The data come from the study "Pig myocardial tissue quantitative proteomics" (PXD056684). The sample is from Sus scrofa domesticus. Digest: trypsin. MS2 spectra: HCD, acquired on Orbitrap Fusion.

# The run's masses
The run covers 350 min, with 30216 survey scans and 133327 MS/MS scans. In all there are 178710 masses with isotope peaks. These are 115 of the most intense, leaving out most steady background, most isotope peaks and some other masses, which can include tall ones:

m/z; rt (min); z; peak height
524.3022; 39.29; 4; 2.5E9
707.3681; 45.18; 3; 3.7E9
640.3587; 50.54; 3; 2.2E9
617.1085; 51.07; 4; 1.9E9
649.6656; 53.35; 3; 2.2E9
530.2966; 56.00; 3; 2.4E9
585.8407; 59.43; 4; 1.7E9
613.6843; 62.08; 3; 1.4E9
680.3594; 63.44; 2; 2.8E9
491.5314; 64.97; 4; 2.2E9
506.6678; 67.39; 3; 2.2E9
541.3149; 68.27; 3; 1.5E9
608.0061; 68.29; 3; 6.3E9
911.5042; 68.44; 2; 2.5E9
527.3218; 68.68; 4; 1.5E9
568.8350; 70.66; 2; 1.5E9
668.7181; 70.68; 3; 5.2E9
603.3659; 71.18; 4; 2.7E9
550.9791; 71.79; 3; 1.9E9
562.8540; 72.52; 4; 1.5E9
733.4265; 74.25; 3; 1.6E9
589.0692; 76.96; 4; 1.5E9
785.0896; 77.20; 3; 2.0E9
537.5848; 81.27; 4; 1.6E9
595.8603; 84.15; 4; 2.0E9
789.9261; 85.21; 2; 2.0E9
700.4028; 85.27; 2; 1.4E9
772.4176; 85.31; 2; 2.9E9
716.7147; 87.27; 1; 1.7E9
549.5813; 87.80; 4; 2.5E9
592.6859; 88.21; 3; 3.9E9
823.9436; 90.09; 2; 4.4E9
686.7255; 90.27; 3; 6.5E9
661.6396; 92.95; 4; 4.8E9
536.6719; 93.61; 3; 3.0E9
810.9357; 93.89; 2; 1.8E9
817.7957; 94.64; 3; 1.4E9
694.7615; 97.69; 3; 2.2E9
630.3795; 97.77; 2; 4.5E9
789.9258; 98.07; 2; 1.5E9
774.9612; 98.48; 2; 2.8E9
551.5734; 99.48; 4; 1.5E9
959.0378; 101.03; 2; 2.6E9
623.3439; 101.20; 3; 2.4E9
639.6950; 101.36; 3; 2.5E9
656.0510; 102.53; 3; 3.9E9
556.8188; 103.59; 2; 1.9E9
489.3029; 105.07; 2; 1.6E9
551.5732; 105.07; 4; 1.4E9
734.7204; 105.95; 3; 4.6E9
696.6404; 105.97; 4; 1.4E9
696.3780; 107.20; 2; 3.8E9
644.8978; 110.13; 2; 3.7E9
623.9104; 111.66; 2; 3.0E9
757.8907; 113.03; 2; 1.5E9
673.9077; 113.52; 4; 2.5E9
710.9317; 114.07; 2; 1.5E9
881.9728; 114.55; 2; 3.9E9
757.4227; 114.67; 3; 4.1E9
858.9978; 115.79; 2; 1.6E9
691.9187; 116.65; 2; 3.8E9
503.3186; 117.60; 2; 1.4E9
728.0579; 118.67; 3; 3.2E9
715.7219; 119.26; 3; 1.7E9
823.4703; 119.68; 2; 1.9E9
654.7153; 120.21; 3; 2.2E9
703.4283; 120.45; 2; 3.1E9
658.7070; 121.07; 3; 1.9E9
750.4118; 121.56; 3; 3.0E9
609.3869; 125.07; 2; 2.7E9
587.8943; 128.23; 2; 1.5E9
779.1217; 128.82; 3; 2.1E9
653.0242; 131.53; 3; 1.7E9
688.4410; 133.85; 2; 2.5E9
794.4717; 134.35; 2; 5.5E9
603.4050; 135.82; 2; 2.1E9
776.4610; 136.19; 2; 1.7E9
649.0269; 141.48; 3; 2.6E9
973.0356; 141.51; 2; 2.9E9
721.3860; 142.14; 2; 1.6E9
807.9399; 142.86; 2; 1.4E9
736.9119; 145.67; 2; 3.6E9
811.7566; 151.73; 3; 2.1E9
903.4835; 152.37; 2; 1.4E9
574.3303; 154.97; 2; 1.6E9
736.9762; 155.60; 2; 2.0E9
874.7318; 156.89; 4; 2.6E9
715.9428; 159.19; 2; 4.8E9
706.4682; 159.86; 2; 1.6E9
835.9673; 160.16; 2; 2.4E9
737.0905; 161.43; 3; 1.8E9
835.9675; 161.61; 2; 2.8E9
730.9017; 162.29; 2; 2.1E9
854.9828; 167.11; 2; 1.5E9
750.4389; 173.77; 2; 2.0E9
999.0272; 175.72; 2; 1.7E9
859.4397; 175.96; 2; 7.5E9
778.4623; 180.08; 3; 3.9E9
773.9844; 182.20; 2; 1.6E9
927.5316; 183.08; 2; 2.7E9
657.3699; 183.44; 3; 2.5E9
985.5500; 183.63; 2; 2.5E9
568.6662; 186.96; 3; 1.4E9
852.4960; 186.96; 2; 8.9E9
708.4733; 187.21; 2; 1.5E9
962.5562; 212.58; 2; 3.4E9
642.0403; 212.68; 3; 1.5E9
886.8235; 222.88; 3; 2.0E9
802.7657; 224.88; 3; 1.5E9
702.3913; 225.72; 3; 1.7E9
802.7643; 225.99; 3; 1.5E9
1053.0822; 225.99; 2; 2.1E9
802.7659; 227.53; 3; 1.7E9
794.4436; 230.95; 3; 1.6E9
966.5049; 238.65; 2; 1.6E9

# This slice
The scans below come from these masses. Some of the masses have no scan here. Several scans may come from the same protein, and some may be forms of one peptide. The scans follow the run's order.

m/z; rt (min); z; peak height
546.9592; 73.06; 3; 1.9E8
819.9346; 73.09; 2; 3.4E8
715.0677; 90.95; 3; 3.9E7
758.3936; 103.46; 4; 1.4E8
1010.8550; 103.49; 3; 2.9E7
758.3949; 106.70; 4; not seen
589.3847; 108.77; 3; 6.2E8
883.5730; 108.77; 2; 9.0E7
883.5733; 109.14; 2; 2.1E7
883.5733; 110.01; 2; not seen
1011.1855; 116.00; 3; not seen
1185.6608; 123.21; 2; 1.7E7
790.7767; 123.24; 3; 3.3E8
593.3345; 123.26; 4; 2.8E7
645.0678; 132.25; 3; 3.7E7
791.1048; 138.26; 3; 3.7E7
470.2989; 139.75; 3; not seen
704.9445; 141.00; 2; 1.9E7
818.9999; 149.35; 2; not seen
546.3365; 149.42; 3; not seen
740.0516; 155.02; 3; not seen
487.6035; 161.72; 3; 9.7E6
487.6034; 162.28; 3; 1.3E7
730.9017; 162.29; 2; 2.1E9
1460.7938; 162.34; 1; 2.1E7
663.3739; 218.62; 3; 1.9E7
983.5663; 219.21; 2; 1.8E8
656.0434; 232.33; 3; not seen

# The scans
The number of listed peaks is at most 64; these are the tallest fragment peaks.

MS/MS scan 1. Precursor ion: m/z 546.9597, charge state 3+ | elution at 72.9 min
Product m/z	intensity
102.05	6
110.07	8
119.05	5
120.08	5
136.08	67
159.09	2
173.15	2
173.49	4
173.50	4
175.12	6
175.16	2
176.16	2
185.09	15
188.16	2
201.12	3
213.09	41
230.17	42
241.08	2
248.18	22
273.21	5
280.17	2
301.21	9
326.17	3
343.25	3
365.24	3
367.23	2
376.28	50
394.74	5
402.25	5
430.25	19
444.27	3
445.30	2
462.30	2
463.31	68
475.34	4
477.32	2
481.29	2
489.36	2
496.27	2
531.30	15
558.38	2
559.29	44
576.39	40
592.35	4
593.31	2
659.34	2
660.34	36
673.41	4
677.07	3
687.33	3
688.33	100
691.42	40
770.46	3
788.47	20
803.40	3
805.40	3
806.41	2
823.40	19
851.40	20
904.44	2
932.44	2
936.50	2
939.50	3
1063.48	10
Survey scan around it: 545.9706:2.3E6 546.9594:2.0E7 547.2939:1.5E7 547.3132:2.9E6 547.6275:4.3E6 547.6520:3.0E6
Interpreted peaks: y1 at 376.28 | y2 at 463.31 | y3 at 576.39 | y4 at 691.42 | y5 at 788.47 | y5²⁺ at 394.74 | b1 at 301.21 | b2 at 430.25 | b3 at 559.29 | b4 at 688.33 | b5 at 851.40 | b7 at 1063.48 | y2-H2O at 445.30 | y3-H2O at 558.38 | y4-H2O at 673.41 | y5-H2O at 770.46 | a1 at 273.21 | a2 at 402.25 | a3 at 531.30 | a4 at 660.34 | a5 at 823.40 | int PD-CO at 185.09 | int LS at 201.12 | int PD at 213.09 | int PDL at 326.17 | imm E at 102.05 | imm Y at 136.08 | intact tag at 230.17
What it could be:
1. [TMT6plex]-AEEEYPDLSK[TMT6plex] (near certain, 99%)
From: Creatine kinase M-type (CKM, Q5XLD3)

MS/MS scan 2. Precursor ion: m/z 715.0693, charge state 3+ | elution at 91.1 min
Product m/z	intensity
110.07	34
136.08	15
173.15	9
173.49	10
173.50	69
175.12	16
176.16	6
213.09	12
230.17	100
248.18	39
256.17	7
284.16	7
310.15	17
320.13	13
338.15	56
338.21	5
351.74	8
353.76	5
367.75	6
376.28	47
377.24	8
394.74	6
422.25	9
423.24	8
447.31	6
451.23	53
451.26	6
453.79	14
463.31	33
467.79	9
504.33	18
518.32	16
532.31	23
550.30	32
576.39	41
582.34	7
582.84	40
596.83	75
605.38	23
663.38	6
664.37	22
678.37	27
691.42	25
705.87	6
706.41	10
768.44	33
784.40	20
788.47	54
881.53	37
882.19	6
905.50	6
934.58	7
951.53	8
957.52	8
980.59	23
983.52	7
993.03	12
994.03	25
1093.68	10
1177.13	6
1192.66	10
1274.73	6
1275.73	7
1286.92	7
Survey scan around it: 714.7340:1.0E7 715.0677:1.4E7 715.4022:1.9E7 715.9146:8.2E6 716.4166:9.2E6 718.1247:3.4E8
Against scan 1, the neutral mass is about 504.33 Da heavier. Recurring here: scan 1's y1, y2, y3, y4, y5 and y5²⁺. Shifted by that mass: scan 1's b2 to 934.58 (b4 here), b4 to 1192.66 (b6 here).
Interpreted peaks: y1 at 376.28 | y2 at 463.31 | y3 at 576.39 | y4 at 691.42 | y5 at 788.47 | y5²⁺ at 394.74 | y6 at 951.53 | b1 at 377.24 | b2²⁺ at 367.75 | b4 at 934.58 | b4²⁺ at 467.79 | b5²⁺ at 532.31 | b6 at 1192.66 | b6²⁺ at 596.83 | b7²⁺ at 678.37 | b9²⁺ at 784.40 | imm Y at 136.08 | intact tag at 230.17
What it could be:
1. [TMT6plex]-FK[TMT6plex]AEEEYPDLSK[TMT6plex] (near certain, 99%)
From: Creatine kinase M-type (CKM, Q5XLD3)

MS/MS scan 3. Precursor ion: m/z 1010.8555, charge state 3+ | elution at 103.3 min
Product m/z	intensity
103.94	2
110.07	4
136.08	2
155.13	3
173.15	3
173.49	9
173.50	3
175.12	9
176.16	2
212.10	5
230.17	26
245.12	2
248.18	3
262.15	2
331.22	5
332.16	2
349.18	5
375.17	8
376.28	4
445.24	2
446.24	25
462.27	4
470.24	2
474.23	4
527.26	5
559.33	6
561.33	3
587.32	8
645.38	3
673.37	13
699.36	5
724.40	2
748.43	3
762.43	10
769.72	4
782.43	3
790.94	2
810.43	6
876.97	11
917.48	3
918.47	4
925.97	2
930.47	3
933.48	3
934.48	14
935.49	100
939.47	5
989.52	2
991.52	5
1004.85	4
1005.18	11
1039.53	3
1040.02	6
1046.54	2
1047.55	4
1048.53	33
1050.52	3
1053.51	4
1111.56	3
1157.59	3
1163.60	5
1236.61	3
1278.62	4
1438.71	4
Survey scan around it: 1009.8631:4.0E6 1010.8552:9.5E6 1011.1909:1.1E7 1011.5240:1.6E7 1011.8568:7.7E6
Interpreted peaks: y1 at 175.12 | y2 at 262.15 | y3 at 349.18 | y4 at 462.27 | y5 at 561.33 | y6 at 724.40 | y8 at 935.49 | y9 at 1050.52 | y10 at 1163.60 | y11 at 1278.62 | y16²⁺ at 989.52 | y17²⁺ at 1046.54 | y20²⁺ at 1236.61 | b1 at 331.22 | b2 at 446.24 | b3 at 559.33 | b4 at 673.37 | b5 at 810.43 | b6 at 939.47 | b6²⁺ at 470.24 | b7 at 1053.51 | b7²⁺ at 527.26 | b9²⁺ at 762.43 | b10²⁺ at 790.94 | b12²⁺ at 876.97 | b13²⁺ at 934.48 | b15²⁺ at 1048.53 | y2-NH3 at 245.12 | y3-NH3 at 332.16 | y4-NH3 at 445.24 | y8-H2O at 917.48 | y8-NH3 at 918.47 | b10-NH3²⁺ at 782.43 | b13-NH3²⁺ at 925.97 | b15-H2O²⁺ at 1039.53 | b15-NH3²⁺ at 1040.02 | a4 at 645.38 | precursor-H2O³⁺ at 1004.85 | precursor-NH3³⁺ at 1005.18 | int PN at 212.10 | int PNY at 375.17 | int PNYV at 474.23 | imm H at 110.07 | imm Y at 136.08 | intact tag at 230.17
What it could be:
1. [TMT6plex]-TDLNHENLK[TMT6plex]GGDDLDPNYVLSSR (near certain, 99%)
From: Creatine kinase M-type (CKM, Q5XLD3)

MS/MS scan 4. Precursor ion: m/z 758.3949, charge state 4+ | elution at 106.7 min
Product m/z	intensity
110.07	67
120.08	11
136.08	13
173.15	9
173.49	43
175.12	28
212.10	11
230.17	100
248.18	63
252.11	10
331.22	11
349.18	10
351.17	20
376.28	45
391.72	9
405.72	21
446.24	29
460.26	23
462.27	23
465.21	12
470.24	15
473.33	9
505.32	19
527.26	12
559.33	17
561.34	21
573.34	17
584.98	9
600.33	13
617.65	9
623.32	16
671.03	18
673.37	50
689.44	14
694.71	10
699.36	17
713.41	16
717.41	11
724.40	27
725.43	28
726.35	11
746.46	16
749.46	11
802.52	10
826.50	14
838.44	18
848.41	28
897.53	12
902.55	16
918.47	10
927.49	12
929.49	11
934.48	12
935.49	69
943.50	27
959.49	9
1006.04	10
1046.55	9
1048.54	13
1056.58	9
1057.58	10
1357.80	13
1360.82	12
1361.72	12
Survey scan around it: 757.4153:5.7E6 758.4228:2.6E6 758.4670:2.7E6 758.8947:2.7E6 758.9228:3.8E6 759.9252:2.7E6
The same neutral mass as scan 3, at another charge, but 3 min later. Shared peaks include scan 3's b15²⁺, y1, y3, y4, y5, y6, y8 and y17²⁺.
Interpreted peaks: y1 at 175.12 | y3 at 349.18 | y4 at 462.27 | y5 at 561.34 | y6 at 724.40 | y7 at 838.44 | y8 at 935.49 | y17²⁺ at 1046.55 | b1 at 331.22 | b2 at 446.24 | b3 at 559.33 | b4 at 673.37 | b5²⁺ at 405.72 | b6²⁺ at 470.24 | b7²⁺ at 527.26 | b12³⁺ at 584.98 | b13²⁺ at 934.48 | b13³⁺ at 623.32 | b15²⁺ at 1048.54 | b15³⁺ at 699.36 | y8-NH3 at 918.47 | int PN at 212.10 | int NH at 252.11 | imm H at 110.07 | imm Y at 136.08 | intact tag at 230.17
What it could be:
1. [TMT6plex]-TDLNHENLK[TMT6plex]GGDDLDPNYVLSSR (near certain, 99%)
From: Creatine kinase M-type (CKM, Q5XLD3)

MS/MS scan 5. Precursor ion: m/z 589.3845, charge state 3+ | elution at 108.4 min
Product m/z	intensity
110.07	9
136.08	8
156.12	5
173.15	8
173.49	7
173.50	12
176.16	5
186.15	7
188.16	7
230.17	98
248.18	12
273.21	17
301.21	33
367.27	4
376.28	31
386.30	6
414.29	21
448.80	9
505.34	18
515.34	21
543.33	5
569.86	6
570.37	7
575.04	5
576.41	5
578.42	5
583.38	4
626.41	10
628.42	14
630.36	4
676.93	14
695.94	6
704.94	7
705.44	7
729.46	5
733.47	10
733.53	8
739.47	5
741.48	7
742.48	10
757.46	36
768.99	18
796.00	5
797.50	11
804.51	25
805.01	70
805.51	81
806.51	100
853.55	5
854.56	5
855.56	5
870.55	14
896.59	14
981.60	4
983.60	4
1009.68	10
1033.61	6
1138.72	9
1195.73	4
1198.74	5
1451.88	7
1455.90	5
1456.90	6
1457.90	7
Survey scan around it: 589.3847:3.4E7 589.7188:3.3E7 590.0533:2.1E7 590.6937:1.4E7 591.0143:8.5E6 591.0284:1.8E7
Interpreted peaks: y1 at 376.28 | y2 at 733.53 | y2²⁺ at 367.27 | y3 at 896.59 | y3²⁺ at 448.80 | y4 at 1009.68 | y4²⁺ at 505.34 | y5 at 1138.72 | y5²⁺ at 569.86 | y6²⁺ at 626.41 | y7²⁺ at 676.93 | y8²⁺ at 733.47 | b1 at 301.21 | b2 at 414.29 | b3 at 515.34 | b4 at 628.42 | b5 at 757.46 | b6 at 870.55 | b7 at 1033.61 | b8²⁺ at 695.94 | a1 at 273.21 | a2 at 386.30 | a5 at 729.46 | precursor-H2O³⁺ at 583.38 | imm Y at 136.08 | intact tag at 230.17 | y5²⁺+i at 570.37
What it could be:
1. [TMT6plex]-ALTLEIYK[TMT6plex]K[TMT6plex] (near certain, 99%)
From: Creatine kinase M-type (CKM, Q5XLD3)

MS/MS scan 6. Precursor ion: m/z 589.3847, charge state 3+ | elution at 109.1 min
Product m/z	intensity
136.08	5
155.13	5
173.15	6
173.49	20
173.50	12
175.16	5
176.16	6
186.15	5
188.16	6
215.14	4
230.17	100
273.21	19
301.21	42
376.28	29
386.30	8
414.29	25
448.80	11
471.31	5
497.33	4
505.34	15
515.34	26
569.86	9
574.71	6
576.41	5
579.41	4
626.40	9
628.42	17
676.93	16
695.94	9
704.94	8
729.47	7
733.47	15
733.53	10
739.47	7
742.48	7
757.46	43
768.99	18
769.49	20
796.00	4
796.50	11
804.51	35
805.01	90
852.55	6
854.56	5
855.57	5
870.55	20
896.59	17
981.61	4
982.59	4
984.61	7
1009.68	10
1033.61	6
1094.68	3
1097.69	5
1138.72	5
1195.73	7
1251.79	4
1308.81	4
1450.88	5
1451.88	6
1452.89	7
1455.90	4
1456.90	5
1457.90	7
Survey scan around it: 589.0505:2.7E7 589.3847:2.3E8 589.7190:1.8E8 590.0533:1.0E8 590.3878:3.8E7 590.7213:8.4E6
Same precursor as scan 5. Shared peaks include scan 5's y3²⁺, y4, y4²⁺, y5, y5²⁺, y6²⁺, y7²⁺ and y8²⁺.
Interpreted peaks: y1 at 376.28 | y2 at 733.53 | y3 at 896.59 | y3²⁺ at 448.80 | y4 at 1009.68 | y4²⁺ at 505.34 | y5 at 1138.72 | y5²⁺ at 569.86 | y6²⁺ at 626.40 | y7²⁺ at 676.93 | y8²⁺ at 733.47 | b1 at 301.21 | b2 at 414.29 | b3 at 515.34 | b4 at 628.42 | b5 at 757.46 | b6 at 870.55 | b7 at 1033.61 | b8²⁺ at 695.94 | b3-H2O at 497.33 | a1 at 273.21 | a2 at 386.30 | a5 at 729.47 | int LT at 215.14 | imm Y at 136.08 | intact tag at 230.17
What it could be:
1. [TMT6plex]-ALTLEIYK[TMT6plex]K[TMT6plex] (near certain, 99%)
From: Creatine kinase M-type (CKM, Q5XLD3)

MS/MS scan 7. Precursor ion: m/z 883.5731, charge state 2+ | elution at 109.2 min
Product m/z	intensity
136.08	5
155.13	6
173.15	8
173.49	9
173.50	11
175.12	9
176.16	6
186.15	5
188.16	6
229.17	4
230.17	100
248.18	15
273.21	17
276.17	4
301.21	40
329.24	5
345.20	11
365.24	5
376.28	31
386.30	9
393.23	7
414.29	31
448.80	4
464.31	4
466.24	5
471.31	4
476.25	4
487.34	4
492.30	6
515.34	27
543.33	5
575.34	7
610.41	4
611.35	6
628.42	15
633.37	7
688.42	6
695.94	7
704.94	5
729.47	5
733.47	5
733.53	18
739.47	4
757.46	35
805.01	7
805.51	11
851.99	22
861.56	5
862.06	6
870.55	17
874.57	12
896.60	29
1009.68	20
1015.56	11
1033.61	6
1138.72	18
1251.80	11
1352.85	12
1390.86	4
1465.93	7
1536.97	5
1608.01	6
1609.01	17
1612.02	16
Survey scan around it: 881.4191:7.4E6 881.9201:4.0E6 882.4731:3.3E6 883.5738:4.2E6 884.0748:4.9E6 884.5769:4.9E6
The same neutral mass as scan 5, at another charge. Shared peaks include that scan's b7, b8²⁺, y1, y2, y3, y4, y5 and y8²⁺.
Interpreted peaks: y1 at 376.28 | y2 at 733.53 | y3 at 896.60 | y4 at 1009.68 | y5 at 1138.72 | y6 at 1251.80 | y7 at 1352.85 | y8 at 1465.93 | y8²⁺ at 733.47 | b1 at 301.21 | b2 at 414.29 | b3 at 515.34 | b4 at 628.42 | b5 at 757.46 | b6 at 870.55 | b7 at 1033.61 | b8 at 1390.86 | b8²⁺ at 695.94 | b4-H2O at 610.41 | a1 at 273.21 | a2 at 386.30 | a3 at 487.34 | a5 at 729.47 | precursor-H2O²⁺ at 874.57 | imm Y at 136.08 | intact tag at 230.17
What it could be:
1. [TMT6plex]-ALTLEIYK[TMT6plex]K[TMT6plex] (near certain, 99%)
From: Creatine kinase M-type (CKM, Q5XLD3)

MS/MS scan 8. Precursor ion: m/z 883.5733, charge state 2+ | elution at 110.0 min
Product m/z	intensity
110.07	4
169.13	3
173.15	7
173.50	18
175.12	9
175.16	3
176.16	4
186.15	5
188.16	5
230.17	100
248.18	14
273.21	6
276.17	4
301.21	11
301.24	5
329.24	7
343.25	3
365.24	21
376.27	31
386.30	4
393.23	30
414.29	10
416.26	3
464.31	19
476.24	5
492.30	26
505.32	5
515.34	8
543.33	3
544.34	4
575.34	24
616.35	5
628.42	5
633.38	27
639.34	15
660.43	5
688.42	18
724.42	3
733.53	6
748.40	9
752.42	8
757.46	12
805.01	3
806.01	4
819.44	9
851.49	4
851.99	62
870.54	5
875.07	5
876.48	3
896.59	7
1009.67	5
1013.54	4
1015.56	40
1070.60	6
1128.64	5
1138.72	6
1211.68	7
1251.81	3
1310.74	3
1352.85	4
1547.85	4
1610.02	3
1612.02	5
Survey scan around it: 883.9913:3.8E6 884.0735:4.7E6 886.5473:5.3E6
Same neutral mass as scan 6, in a different charge state. Shared peaks include that scan's b4, b5, b6, y1, y2, y3, y4 and y5.
Interpreted peaks: y1 at 376.27 | y2 at 733.53 | y3 at 896.59 | y4 at 1009.67 | y5 at 1138.72 | y6 at 1251.81 | y7 at 1352.85 | b1 at 301.21 | b2 at 414.29 | b3 at 515.34 | b4 at 628.42 | b5 at 757.46 | b6 at 870.54 | a1 at 273.21 | a2 at 386.30 | intact tag at 230.17
What it could be:
1. [TMT6plex]-ALTLEIYK[TMT6plex]K[TMT6plex] (near certain, 99%)
From: Creatine kinase M-type (CKM, Q5XLD3)
Likely co-fragmented peptide: [TMT6plex]-YVM[Oxidation]LPVADQEK[TMT6plex], charge 2, m/z 883.99; its peaks: b2 at 492.30 | y2 at 505.32 | y3 at 633.38 | b3 at 639.34 | y4 at 748.40 | b4 at 752.42 | y5 at 819.44 | y7 at 1015.56 | y8 at 1128.64

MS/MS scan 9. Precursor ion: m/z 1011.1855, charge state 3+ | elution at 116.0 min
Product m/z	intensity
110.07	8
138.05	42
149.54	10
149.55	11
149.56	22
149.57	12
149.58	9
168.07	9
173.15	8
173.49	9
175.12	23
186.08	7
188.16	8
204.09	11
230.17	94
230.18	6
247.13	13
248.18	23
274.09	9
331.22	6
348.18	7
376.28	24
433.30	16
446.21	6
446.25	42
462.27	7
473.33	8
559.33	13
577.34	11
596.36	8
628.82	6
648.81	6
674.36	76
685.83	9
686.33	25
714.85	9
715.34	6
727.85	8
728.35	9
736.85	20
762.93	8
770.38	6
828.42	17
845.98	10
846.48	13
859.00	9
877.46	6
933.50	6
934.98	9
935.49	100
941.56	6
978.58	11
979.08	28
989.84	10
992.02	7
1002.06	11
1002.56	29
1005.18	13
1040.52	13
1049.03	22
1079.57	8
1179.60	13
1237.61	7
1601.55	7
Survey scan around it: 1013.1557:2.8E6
Against scan 4, this peptide measures about 0.98 Da heavier. Recurring here: scan 4's b1, b2, b3, y1, y4 and y8. Moved by the same mass, divided by the ion's charge: that scan's b4 to 674.36, b13²⁺ to 934.98, b15²⁺ to 1049.03.
Interpreted peaks: y1 at 175.12 | y4 at 462.27 | y8 at 935.49 | y19²⁺ at 1179.60 | b1 at 331.22 | b2 at 446.25 | b3 at 559.33 | b4 at 674.36 | b9²⁺ at 762.93 | b12²⁺ at 877.46 | b13²⁺ at 934.98 | b15²⁺ at 1049.03 | b15-NH3²⁺ at 1040.52 | precursor-H2O³⁺ at 1005.18 | imm H at 110.07 | intact tag at 230.17
What it could be:
1. [TMT6plex]-TDLN[Deamidated]HENLK[TMT6plex]GGDDLDPNYVLSSR (very likely, 90%)
From: Creatine kinase M-type (CKM, Q5XLD3)

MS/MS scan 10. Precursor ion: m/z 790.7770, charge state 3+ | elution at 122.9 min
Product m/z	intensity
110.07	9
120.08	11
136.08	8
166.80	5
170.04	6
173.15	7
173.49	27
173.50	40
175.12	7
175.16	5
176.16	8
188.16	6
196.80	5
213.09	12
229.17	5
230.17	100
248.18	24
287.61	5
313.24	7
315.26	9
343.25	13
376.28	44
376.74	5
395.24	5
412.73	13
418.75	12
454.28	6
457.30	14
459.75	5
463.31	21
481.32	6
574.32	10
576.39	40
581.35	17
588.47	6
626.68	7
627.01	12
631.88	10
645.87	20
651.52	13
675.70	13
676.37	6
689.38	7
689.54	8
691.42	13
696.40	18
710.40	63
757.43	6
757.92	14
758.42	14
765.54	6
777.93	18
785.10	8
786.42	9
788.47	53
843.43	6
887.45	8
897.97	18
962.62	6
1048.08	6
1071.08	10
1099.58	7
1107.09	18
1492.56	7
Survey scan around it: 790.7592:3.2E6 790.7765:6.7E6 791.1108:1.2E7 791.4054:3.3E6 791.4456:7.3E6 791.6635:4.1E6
Compared with scan 2, this peptide measures about 227.12 Da heavier. Shared peaks include scan 2's y1, y2, y3, y4 and y5. Moved by the same mass, divided by the ion's charge: that scan's b2²⁺ to 481.32 (b4²⁺ here), b4²⁺ to 581.35 (b6²⁺ here), b5²⁺ to 645.87 (b7²⁺ here), b6²⁺ to 710.40 (b8²⁺ here), b9²⁺ to 897.97 (b11²⁺ here).
Interpreted peaks: y1 at 376.28 | y2 at 463.31 | y3 at 576.39 | y4 at 691.42 | y5 at 788.47 | b1 at 343.25 | b2 at 457.30 | b4²⁺ at 481.32 | b6²⁺ at 581.35 | b7²⁺ at 645.87 | b8²⁺ at 710.40 | b11²⁺ at 897.97 | a1 at 315.26 | precursor-NH3³⁺ at 785.10 | imm F at 120.08 | imm Y at 136.08 | intact tag at 230.17
What it could be:
1. [TMT6plex]-LNFK[TMT6plex]AEEEYPDLSK[TMT6plex] (near certain, 99%)
From: Creatine kinase M-type (CKM, Q5XLD3)

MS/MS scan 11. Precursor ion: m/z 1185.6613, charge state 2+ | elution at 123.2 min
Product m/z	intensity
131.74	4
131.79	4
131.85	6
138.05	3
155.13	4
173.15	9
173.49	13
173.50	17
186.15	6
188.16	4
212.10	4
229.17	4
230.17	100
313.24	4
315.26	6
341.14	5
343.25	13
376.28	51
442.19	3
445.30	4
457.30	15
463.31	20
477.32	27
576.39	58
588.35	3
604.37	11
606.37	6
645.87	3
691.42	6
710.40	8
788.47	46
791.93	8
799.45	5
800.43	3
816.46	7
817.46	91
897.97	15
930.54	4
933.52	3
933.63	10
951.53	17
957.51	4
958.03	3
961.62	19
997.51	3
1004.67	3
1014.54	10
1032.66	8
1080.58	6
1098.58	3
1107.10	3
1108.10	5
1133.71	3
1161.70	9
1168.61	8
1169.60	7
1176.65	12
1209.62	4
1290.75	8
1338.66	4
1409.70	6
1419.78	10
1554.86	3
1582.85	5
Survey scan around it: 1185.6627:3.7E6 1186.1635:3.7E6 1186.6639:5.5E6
Same neutral mass as scan 10, in a different charge state and at about the same time. Shared peaks include scan 10's b7²⁺, b8²⁺, b11²⁺, y1, y2, y3, y4 and y5.
Interpreted peaks: y1 at 376.28 | y2 at 463.31 | y3 at 576.39 | y4 at 691.42 | y5 at 788.47 | y6 at 951.53 | y7 at 1080.58 | y8 at 1209.62 | y9 at 1338.66 | y10 at 1409.70 | y12²⁺ at 957.51 | y13²⁺ at 1014.54 | b1 at 343.25 | b2 at 457.30 | b3 at 604.37 | b4 at 961.62 | b5 at 1032.66 | b6 at 1161.70 | b7 at 1290.75 | b7²⁺ at 645.87 | b8 at 1419.78 | b8²⁺ at 710.40 | b9 at 1582.85 | b9²⁺ at 791.93 | b11²⁺ at 897.97 | y2-H2O at 445.30 | y6-H2O at 933.52 | a1 at 315.26 | a4 at 933.63 | a5 at 1004.67 | a6 at 1133.71 | a9 at 1554.86 | precursor-H2O²⁺ at 1176.65 | intact tag at 230.17
What it could be:
1. [TMT6plex]-LNFK[TMT6plex]AEEEYPDLSK[TMT6plex] (near certain, 99%)
From: Creatine kinase M-type (CKM, Q5XLD3)

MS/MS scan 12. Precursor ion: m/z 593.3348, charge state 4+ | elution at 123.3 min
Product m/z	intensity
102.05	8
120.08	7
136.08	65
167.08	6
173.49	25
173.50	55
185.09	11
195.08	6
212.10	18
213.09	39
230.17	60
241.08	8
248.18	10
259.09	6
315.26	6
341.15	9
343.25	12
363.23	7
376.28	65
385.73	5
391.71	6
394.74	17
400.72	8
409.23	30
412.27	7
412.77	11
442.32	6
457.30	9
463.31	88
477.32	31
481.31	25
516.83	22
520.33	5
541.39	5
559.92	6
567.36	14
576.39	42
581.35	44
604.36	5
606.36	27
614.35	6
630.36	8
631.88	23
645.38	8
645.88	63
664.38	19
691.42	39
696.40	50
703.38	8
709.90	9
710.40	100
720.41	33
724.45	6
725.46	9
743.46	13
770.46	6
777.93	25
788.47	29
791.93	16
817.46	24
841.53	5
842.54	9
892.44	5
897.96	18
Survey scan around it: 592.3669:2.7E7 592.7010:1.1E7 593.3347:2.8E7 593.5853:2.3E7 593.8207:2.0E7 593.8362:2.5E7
Same neutral mass as scan 10, at another charge and at about the same time. Shared peaks include scan 10's b7²⁺, b8²⁺, b11²⁺, y1, y2, y3, y4 and y5.
Interpreted peaks: y1 at 376.28 | y2 at 463.31 | y3 at 576.39 | y4 at 691.42 | y5 at 788.47 | y5²⁺ at 394.74 | b1 at 343.25 | b2 at 457.30 | b3 at 604.36 | b4²⁺ at 481.31 | b5²⁺ at 516.83 | b6²⁺ at 581.35 | b7²⁺ at 645.88 | b8²⁺ at 710.40 | b9²⁺ at 791.93 | b11²⁺ at 897.96 | y5-H2O at 770.46 | y5-H2O²⁺ at 385.73 | a1 at 315.26 | int PD-CO at 185.09 | int PD at 213.09 | int EE-H2O at 241.08 | int EE at 259.09 | imm E at 102.05 | imm F at 120.08 | imm Y at 136.08 | intact tag at 230.17
What it could be:
1. [TMT6plex]-LNFK[TMT6plex]AEEEYPDLSK[TMT6plex] (near certain, 99%)
From: Creatine kinase M-type (CKM, Q5XLD3)

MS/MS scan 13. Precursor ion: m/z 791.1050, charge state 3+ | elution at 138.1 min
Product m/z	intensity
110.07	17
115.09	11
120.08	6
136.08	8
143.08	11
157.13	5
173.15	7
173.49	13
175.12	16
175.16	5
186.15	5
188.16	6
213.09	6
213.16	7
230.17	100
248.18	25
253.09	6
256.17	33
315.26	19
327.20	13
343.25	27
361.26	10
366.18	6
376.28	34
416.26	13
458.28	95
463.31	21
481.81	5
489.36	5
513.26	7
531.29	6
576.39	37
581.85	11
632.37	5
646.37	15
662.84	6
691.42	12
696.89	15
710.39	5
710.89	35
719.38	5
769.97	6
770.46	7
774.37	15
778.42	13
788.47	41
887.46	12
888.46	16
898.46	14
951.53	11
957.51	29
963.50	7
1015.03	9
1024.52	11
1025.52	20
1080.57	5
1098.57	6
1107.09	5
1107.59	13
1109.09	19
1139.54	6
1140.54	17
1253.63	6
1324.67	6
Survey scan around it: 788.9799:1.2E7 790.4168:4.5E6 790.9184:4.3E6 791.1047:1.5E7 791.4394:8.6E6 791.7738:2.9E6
Relative to scan 12, this peptide measures about 0.98 Da heavier. Shared peaks include that scan's b1, y1, y2, y3, y4 and y5. Moved by the same mass, divided by the ion's charge: that scan's b2 to 458.28, b4²⁺ to 481.81, b6²⁺ to 581.85, b7²⁺ to 646.37, b8²⁺ to 710.89.
Interpreted peaks: y1 at 376.28 | y2 at 463.31 | y3 at 576.39 | y4 at 691.42 | y5 at 788.47 | y6 at 951.53 | y7 at 1080.57 | y12²⁺ at 957.51 | y13²⁺ at 1015.03 | b1 at 343.25 | b2 at 458.28 | b4²⁺ at 481.81 | b6²⁺ at 581.85 | b7²⁺ at 646.37 | b8²⁺ at 710.89 | b11²⁺ at 898.46 | y5-H2O at 770.46 | a1 at 315.26 | int PD at 213.09 | imm F at 120.08 | imm Y at 136.08 | intact tag at 230.17
What it could be:
1. [TMT6plex]-LN[Deamidated]FK[TMT6plex]AEEEYPDLSK[TMT6plex] (near certain, 99%)
From: Creatine kinase M-type (CKM, Q5XLD3)

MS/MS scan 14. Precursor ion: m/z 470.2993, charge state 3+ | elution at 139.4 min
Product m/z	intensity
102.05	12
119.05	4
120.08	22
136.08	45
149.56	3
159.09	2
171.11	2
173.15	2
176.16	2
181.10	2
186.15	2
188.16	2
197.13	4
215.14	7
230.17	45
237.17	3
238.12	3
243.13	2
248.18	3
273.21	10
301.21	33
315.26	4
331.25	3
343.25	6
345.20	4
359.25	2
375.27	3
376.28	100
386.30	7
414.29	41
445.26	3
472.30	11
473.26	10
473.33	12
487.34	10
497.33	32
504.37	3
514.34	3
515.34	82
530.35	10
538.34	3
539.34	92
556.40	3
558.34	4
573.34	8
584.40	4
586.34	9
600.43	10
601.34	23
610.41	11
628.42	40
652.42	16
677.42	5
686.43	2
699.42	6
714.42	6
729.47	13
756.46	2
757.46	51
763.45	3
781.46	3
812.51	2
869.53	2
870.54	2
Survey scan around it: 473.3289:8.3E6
Against scan 7, this peptide measures about 357.26 Da lighter. Recurring here: scan 7's b1, b2, b3, b4, b5 and y1. Moved by the same mass: scan 7's y3 to 539.34 (y2 here), y4 to 652.42 (y3 here), y5 to 781.46 (y4 here).
Interpreted peaks: y1 at 376.28 | y2 at 539.34 | y3 at 652.42 | y4 at 781.46 | b1 at 301.21 | b2 at 414.29 | b3 at 515.34 | b4 at 628.42 | b5 at 757.46 | y1-NH3 at 359.25 | y4-H2O at 763.45 | b3-H2O at 497.33 | b4-H2O at 610.41 | a1 at 273.21 | a2 at 386.30 | a3 at 487.34 | a4 at 600.43 | a5 at 729.47 | int LT-H2O at 197.13 | int LT at 215.14 | int LE at 243.13 | imm E at 102.05 | imm Y at 136.08 | intact tag at 230.17
What it could be:
1. [TMT6plex]-ALTLEIYK[TMT6plex] (near certain, 99%)
From: Creatine kinase M-type (CKM, Q5XLD3)

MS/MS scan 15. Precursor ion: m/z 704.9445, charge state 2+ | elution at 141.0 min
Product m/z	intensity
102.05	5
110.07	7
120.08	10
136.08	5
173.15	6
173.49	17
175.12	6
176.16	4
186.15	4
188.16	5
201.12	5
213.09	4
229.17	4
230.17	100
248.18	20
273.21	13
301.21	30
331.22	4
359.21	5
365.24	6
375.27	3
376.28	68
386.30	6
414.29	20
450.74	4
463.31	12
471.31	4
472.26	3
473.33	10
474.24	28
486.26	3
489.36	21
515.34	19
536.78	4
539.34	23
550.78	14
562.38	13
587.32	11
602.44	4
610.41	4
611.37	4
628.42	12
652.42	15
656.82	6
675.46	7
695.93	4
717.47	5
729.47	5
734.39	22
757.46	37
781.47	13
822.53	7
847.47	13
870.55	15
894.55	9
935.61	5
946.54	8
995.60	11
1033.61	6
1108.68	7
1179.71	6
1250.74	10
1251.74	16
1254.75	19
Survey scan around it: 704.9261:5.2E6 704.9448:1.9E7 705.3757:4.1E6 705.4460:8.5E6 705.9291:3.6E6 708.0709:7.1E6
Same neutral mass as scan 14, in a different charge state, but 2 min later. Recurring here: scan 14's b2, b3, b4, b5, y1, y2, y3 and y4.
Interpreted peaks: y1 at 376.28 | y2 at 539.34 | y3 at 652.42 | y4 at 781.47 | y5 at 894.55 | y6 at 995.60 | y7 at 1108.68 | b1 at 301.21 | b2 at 414.29 | b3 at 515.34 | b4 at 628.42 | b5 at 757.46 | b6 at 870.55 | b7 at 1033.61 | b4-H2O at 610.41 | a1 at 273.21 | a2 at 386.30 | a5 at 729.47 | precursor-H2O²⁺ at 695.93 | imm E at 102.05 | imm Y at 136.08 | intact tag at 230.17
What it could be:
1. [TMT6plex]-ALTLEIYK[TMT6plex] (near certain, 99%)
From: Creatine kinase M-type (CKM, Q5XLD3)
Likely co-fragmented peptide: [TMT6plex]-EDLFIVSK[TMT6plex], charge 2, m/z 704.93; its peaks: y2 at 463.31 | b2 at 474.24 | y3 at 562.38 | b3 at 587.32 | y4 at 675.46 | b4 at 734.39 | y5 at 822.53 | b5 at 847.47 | y6 at 935.61 | b6 at 946.54

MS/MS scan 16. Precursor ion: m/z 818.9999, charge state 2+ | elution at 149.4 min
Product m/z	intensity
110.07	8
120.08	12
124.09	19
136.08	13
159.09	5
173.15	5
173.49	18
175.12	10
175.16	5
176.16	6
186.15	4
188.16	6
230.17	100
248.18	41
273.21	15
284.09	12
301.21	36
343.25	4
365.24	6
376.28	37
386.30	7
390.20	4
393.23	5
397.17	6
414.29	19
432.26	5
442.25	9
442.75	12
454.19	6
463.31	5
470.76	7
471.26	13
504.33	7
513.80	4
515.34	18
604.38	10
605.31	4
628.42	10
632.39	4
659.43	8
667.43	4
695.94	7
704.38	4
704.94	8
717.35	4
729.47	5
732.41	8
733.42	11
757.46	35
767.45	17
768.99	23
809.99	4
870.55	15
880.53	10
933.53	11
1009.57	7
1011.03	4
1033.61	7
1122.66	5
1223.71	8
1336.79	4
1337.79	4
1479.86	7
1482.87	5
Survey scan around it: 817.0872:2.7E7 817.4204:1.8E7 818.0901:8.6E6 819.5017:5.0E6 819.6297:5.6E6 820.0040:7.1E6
Compared with scan 7, the neutral mass is about 129.15 Da lighter. Recurring here: scan 7's b1, b2, b3, b4, b5, b6, b7 and y1. Shifted by that mass: scan 7's y2 to 604.38, y3 to 767.45, y4 to 880.53, y5 to 1009.57, y6 to 1122.66.
Interpreted peaks: y1 at 376.28 | y2 at 604.38 | y3 at 767.45 | y4 at 880.53 | y5 at 1009.57 | y6 at 1122.66 | y7 at 1223.71 | y8 at 1336.79 | b1 at 301.21 | b2 at 414.29 | b3 at 515.34 | b4 at 628.42 | b5 at 757.46 | b6 at 870.55 | b7 at 1033.61 | a1 at 273.21 | a2 at 386.30 | a5 at 729.47 | precursor-H2O²⁺ at 809.99 | imm Y at 136.08 | intact tag at 230.17 | y8+i at 1337.79
What it could be:
1. [TMT6plex]-ALTLEIYK[Succinyl]K[TMT6plex] (very likely, 90%)
From: Creatine kinase M-type (CKM, Q5XLD3)

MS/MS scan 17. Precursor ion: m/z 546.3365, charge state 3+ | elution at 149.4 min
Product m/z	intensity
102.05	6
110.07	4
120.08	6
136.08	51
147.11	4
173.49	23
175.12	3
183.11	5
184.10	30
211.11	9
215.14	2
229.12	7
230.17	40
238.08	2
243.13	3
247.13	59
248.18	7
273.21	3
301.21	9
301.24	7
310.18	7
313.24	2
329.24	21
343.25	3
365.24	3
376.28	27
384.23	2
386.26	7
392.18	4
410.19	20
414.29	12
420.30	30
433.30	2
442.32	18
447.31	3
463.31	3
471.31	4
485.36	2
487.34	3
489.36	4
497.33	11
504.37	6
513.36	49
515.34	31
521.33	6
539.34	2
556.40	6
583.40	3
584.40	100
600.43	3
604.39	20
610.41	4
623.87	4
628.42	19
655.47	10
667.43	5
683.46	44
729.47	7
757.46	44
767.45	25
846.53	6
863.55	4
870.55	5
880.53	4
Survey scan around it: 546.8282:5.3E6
The same neutral mass as scan 16, at another charge and at about the same time. Shared peaks include that scan's b3, b4, b5, b6, y1, y2, y3 and y4.
Interpreted peaks: y1 at 376.28 | y2 at 604.39 | y3 at 767.45 | y3²⁺ at 384.23 | y4 at 880.53 | b1 at 301.21 | b2 at 414.29 | b3 at 515.34 | b4 at 628.42 | b5 at 757.46 | b6 at 870.55 | b3-H2O at 497.33 | b4-H2O at 610.41 | a1 at 273.21 | a3 at 487.34 | a4 at 600.43 | a5 at 729.47 | imm E at 102.05 | imm Y at 136.08 | intact tag at 230.17
What it could be:
1. [TMT6plex]-ALTLEIYK[Succinyl]K[TMT6plex] (very likely, 85%)
From: Creatine kinase M-type (CKM, Q5XLD3)

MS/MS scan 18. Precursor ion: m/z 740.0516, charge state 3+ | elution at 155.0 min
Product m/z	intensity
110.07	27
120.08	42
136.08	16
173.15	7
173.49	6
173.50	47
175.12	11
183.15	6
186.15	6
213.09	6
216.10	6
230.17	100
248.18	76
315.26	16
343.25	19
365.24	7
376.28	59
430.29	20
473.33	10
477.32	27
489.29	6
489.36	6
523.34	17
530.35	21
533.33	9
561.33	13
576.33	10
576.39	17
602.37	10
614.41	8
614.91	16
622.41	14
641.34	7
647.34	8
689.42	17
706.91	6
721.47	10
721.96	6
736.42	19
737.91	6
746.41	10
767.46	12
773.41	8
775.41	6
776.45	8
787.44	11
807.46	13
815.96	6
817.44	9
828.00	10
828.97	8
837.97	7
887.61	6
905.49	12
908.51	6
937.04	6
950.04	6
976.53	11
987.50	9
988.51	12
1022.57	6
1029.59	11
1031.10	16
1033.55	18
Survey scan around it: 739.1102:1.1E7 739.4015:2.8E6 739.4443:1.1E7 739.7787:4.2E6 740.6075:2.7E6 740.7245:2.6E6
Interpreted peaks: y1 at 376.28 | y2 at 523.34 | y3 at 622.41 | y4 at 721.47 | b2 at 430.29 | b4 at 647.34 | b5 at 746.41 | b6 at 817.44 | imm F at 120.08 | imm Y at 136.08 | intact tag at 230.17
What it could be:
1. [TMT6plex]-TVGC[Carbamidomethyl]VAGDEESYVVFK[TMT6plex] (near certain, 99%)
From: Creatine kinase M-type (CKM, Q5XLD3)

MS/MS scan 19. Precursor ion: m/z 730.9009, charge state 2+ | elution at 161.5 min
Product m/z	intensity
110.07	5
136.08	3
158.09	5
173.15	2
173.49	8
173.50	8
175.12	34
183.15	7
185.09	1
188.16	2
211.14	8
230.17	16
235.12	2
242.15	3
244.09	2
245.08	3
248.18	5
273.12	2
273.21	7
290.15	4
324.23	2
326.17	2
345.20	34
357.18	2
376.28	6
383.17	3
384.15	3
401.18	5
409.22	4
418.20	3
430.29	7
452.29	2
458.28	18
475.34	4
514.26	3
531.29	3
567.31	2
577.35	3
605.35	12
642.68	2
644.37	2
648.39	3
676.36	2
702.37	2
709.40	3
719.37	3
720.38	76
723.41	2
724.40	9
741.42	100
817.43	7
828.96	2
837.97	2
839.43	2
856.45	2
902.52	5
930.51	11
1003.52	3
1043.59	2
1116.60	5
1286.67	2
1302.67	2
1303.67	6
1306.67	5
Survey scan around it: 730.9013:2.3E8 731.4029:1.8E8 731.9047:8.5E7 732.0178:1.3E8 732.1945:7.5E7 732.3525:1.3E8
Interpreted peaks: y1 at 175.12 | y2 at 290.15 | y3 at 418.20 | y4 at 531.29 | y5 at 644.37 | y6 at 741.42 | y7 at 856.45 | y8 at 1003.52 | y9 at 1116.60 | b1 at 345.20 | b2 at 458.28 | b3 at 605.35 | b4 at 720.38 | b5 at 817.43 | b6 at 930.51 | b7 at 1043.59 | b9 at 1286.67 | y1-NH3 at 158.09 | y2-NH3 at 273.12 | y3-NH3 at 401.18 | y4-NH3 at 514.26 | y6-H2O at 723.41 | y6-NH3 at 724.40 | y7-NH3 at 839.43 | b4-H2O at 702.37 | a2 at 430.29 | a3 at 577.35 | a6 at 902.52 | int PI-CO at 183.15 | int PI at 211.14 | int IQ at 242.15 | int QD at 244.09 | int PII at 324.23 | int DPI at 326.17 | int IQD at 357.18 | int PIIQ at 452.29 | int PIIQD at 567.31 | intact tag at 230.17
What it could be:
1. [TMT6plex]-DLFDPIIQDR (near certain, 99%)
From: Creatine kinase M-type (CKM, Q5XLD3)

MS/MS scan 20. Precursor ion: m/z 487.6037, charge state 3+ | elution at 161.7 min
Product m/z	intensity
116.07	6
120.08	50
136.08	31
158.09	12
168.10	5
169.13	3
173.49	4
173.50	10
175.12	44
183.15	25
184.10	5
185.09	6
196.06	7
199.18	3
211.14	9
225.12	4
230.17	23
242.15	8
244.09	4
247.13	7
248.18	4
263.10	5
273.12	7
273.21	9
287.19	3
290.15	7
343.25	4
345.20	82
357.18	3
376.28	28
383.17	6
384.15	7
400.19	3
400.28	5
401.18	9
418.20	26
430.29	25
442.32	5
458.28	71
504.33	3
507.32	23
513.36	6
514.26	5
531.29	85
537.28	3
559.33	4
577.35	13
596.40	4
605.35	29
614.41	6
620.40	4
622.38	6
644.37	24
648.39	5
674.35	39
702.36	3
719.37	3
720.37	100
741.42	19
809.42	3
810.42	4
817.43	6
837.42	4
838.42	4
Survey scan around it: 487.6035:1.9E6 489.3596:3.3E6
The same neutral mass as scan 19, in a different charge state and at about the same time. The peaks in common include that scan's b4, b5, y1, y2, y3, y4, y5 and y6.
Interpreted peaks: y1 at 175.12 | y2 at 290.15 | y3 at 418.20 | y4 at 531.29 | y5 at 644.37 | y6 at 741.42 | b1 at 345.20 | b2 at 458.28 | b3 at 605.35 | b4 at 720.37 | b5 at 817.43 | y1-NH3 at 158.09 | y2-NH3 at 273.12 | y3-H2O at 400.19 | y3-NH3 at 401.18 | y4-NH3 at 514.26 | b4-H2O at 702.36 | a2 at 430.29 | a3 at 577.35 | int PI-CO at 183.15 | int PI at 211.14 | int IQ at 242.15 | int QD at 244.09 | int FD at 263.10 | int IQD at 357.18 | imm F at 120.08 | intact tag at 230.17
What it could be:
1. [TMT6plex]-DLFDPIIQDR (near certain, 99%)
From: Creatine kinase M-type (CKM, Q5XLD3)

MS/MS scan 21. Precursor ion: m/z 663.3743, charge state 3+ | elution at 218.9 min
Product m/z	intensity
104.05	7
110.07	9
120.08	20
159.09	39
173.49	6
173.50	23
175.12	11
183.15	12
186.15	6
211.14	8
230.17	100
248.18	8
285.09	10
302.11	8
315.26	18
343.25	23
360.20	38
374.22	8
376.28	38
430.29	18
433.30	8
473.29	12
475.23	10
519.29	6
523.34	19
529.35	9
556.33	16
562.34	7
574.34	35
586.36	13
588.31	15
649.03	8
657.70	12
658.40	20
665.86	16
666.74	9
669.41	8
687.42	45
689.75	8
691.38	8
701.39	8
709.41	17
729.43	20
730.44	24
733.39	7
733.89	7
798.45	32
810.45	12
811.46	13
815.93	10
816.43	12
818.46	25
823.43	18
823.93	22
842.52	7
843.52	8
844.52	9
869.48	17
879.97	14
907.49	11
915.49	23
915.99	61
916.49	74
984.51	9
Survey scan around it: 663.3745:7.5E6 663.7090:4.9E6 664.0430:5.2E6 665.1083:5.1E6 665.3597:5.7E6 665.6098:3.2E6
Interpreted peaks: nothing assigned
What it could be: no peptide assigned

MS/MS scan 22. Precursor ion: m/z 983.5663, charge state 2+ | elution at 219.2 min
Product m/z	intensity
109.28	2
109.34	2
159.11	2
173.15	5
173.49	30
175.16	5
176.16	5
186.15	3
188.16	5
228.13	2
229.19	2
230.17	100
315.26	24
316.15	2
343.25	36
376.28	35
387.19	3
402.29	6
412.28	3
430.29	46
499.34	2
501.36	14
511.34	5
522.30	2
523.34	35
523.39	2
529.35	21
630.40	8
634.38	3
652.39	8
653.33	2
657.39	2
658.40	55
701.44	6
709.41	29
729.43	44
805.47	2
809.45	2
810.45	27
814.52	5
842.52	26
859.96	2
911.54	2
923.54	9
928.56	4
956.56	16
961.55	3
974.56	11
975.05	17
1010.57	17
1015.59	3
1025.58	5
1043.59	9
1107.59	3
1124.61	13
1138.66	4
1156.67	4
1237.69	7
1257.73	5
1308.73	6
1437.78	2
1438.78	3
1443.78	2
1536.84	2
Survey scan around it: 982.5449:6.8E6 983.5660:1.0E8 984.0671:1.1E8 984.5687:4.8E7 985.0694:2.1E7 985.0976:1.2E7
Interpreted peaks: y1 at 376.28 | y2 at 523.34 | y3 at 652.39 | y4 at 709.41 | y5 at 810.45 | y6 at 923.54 | y7 at 1010.57 | y8 at 1124.61 | y9 at 1237.69 | y10 at 1308.73 | y11 at 1437.78 | y12 at 1536.84 | b1 at 343.25 | b2 at 430.29 | b3 at 529.35 | b4 at 658.40 | b5 at 729.43 | b6 at 842.52 | b7 at 956.56 | b8 at 1043.59 | b9 at 1156.67 | b10 at 1257.73 | b12 at 1443.78 | y3-H2O at 634.38 | y8-NH3 at 1107.59 | b2-H2O at 412.28 | b3-H2O at 511.34 | b8-H2O at 1025.58 | b9-H2O at 1138.66 | a1 at 315.26 | a2 at 402.29 | a3 at 501.36 | a4 at 630.40 | a5 at 701.44 | a6 at 814.52 | a7 at 928.56 | a8 at 1015.59 | precursor-H2O²⁺ at 974.56 | precursor-NH3²⁺ at 975.05 | int LN at 228.13 | int SVE at 316.15 | int SVEA at 387.19 | intact tag at 230.17
What it could be:
1. [TMT6plex]-LSVEALNSLTGEFK[TMT6plex] (near certain, 99%)
From: Creatine kinase M-type (CKM, Q5XLD3)

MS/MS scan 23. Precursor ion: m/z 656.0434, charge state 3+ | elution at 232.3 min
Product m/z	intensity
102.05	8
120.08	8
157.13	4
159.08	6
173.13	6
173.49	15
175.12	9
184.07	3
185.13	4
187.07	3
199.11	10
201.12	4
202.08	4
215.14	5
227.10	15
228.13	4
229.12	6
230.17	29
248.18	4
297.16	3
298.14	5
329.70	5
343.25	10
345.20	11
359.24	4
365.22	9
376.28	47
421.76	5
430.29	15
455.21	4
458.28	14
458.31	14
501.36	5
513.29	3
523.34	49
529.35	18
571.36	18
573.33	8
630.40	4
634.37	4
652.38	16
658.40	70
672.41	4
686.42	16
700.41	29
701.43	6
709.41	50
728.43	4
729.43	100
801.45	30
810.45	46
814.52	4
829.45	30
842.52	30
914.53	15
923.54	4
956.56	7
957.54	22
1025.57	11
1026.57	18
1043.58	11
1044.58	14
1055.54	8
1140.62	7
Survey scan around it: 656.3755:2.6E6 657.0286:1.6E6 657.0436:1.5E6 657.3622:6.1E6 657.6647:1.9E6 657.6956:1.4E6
The same neutral mass as scan 22, at another charge, but 13 min later. Shared peaks include that scan's b6, b7, y1, y2, y3, y4, y5 and y6.
Interpreted peaks: y1 at 376.28 | y2 at 523.34 | y3 at 652.38 | y4 at 709.41 | y5 at 810.45 | y6 at 923.54 | b1 at 343.25 | b2 at 430.29 | b3 at 529.35 | b4 at 658.40 | b5 at 729.43 | b6 at 842.52 | b7 at 956.56 | y3-H2O at 634.37 | b8-H2O at 1025.57 | b8-NH3 at 1026.57 | a3 at 501.36 | a4 at 630.40 | a6 at 814.52 | int AL-CO at 157.13 | int TG at 159.08 | int SL-CO at 173.13 | int NS-H2O at 184.07 | int AL at 185.13 | int GE at 187.07 | int SL at 201.12 | int NS at 202.08 | int LT at 215.14 | int LN at 228.13 | int VE at 229.12 | imm E at 102.05 | imm F at 120.08 | intact tag at 230.17
What it could be:
1. [TMT6plex]-LSVEALNSLTGEFK[TMT6plex] (very likely, 90%)
From: Creatine kinase M-type (CKM, Q5XLD3)
Likely co-fragmented peptide: [TMT6plex]-DILEEPEIDLDVALR, charge 3, m/z 657.03; its peaks: y1 at 175.12 | y3 at 359.24 | b2 at 458.28 | y4 at 458.31 | b3 at 571.36 | y5 at 573.33 | y6 at 686.42 | b4 at 700.41 | y7 at 801.45 | b5 at 829.45 | y8 at 914.53 | y9 at 1043.58 | b7 at 1055.54 | y10 at 1140.62

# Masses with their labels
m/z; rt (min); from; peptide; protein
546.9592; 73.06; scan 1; [TMT6plex]-AEEEYPDLSK[TMT6plex]; CKM
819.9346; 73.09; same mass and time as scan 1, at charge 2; [TMT6plex]-AEEEYPDLSK[TMT6plex]; CKM
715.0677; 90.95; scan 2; [TMT6plex]-FK[TMT6plex]AEEEYPDLSK[TMT6plex]; CKM
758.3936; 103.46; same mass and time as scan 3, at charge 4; [TMT6plex]-TDLNHENLK[TMT6plex]GGDDLDPNYVLSSR; CKM
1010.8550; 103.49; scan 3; [TMT6plex]-TDLNHENLK[TMT6plex]GGDDLDPNYVLSSR; CKM
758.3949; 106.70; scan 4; [TMT6plex]-TDLNHENLK[TMT6plex]GGDDLDPNYVLSSR; CKM
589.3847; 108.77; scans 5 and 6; [TMT6plex]-ALTLEIYK[TMT6plex]K[TMT6plex]; CKM
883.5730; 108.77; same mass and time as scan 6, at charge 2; [TMT6plex]-ALTLEIYK[TMT6plex]K[TMT6plex]; CKM
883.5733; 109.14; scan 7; [TMT6plex]-ALTLEIYK[TMT6plex]K[TMT6plex]; CKM
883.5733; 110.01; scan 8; [TMT6plex]-ALTLEIYK[TMT6plex]K[TMT6plex]; CKM
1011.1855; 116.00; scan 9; [TMT6plex]-TDLN[Deamidated]HENLK[TMT6plex]GGDDLDPNYVLSSR; CKM
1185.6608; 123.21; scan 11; [TMT6plex]-LNFK[TMT6plex]AEEEYPDLSK[TMT6plex]; CKM
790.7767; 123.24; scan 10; [TMT6plex]-LNFK[TMT6plex]AEEEYPDLSK[TMT6plex]; CKM
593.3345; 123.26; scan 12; [TMT6plex]-LNFK[TMT6plex]AEEEYPDLSK[TMT6plex]; CKM
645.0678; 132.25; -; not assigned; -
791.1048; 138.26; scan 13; [TMT6plex]-LN[Deamidated]FK[TMT6plex]AEEEYPDLSK[TMT6plex]; CKM
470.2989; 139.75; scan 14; [TMT6plex]-ALTLEIYK[TMT6plex]; CKM
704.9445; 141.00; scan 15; [TMT6plex]-ALTLEIYK[TMT6plex]; CKM
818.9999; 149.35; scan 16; [TMT6plex]-ALTLEIYK[Succinyl]K[TMT6plex]; CKM
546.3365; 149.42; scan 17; [TMT6plex]-ALTLEIYK[Succinyl]K[TMT6plex]; CKM
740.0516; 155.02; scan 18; [TMT6plex]-TVGC[Carbamidomethyl]VAGDEESYVVFK[TMT6plex]; CKM
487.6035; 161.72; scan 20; [TMT6plex]-DLFDPIIQDR; CKM
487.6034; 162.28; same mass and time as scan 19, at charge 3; [TMT6plex]-DLFDPIIQDR; CKM
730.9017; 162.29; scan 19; [TMT6plex]-DLFDPIIQDR; CKM
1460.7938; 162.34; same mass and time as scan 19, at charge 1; [TMT6plex]-DLFDPIIQDR; CKM
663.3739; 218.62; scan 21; not assigned; -
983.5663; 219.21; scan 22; [TMT6plex]-LSVEALNSLTGEFK[TMT6plex]; CKM
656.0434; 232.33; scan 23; [TMT6plex]-LSVEALNSLTGEFK[TMT6plex]; CKM

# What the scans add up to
- Scans 1, 2, 3, 4, 5, 6, 7, 8, 9, 10, 11, 12, 13, 14, 15, 16, 17, 18, 19, 20, 22 and 23: 9 peptides of Creatine kinase M-type (CKM, Q5XLD3). These scans cover residues 12-25, 33-41, 71-96, 108-130 and 157-170 of its 381 residues.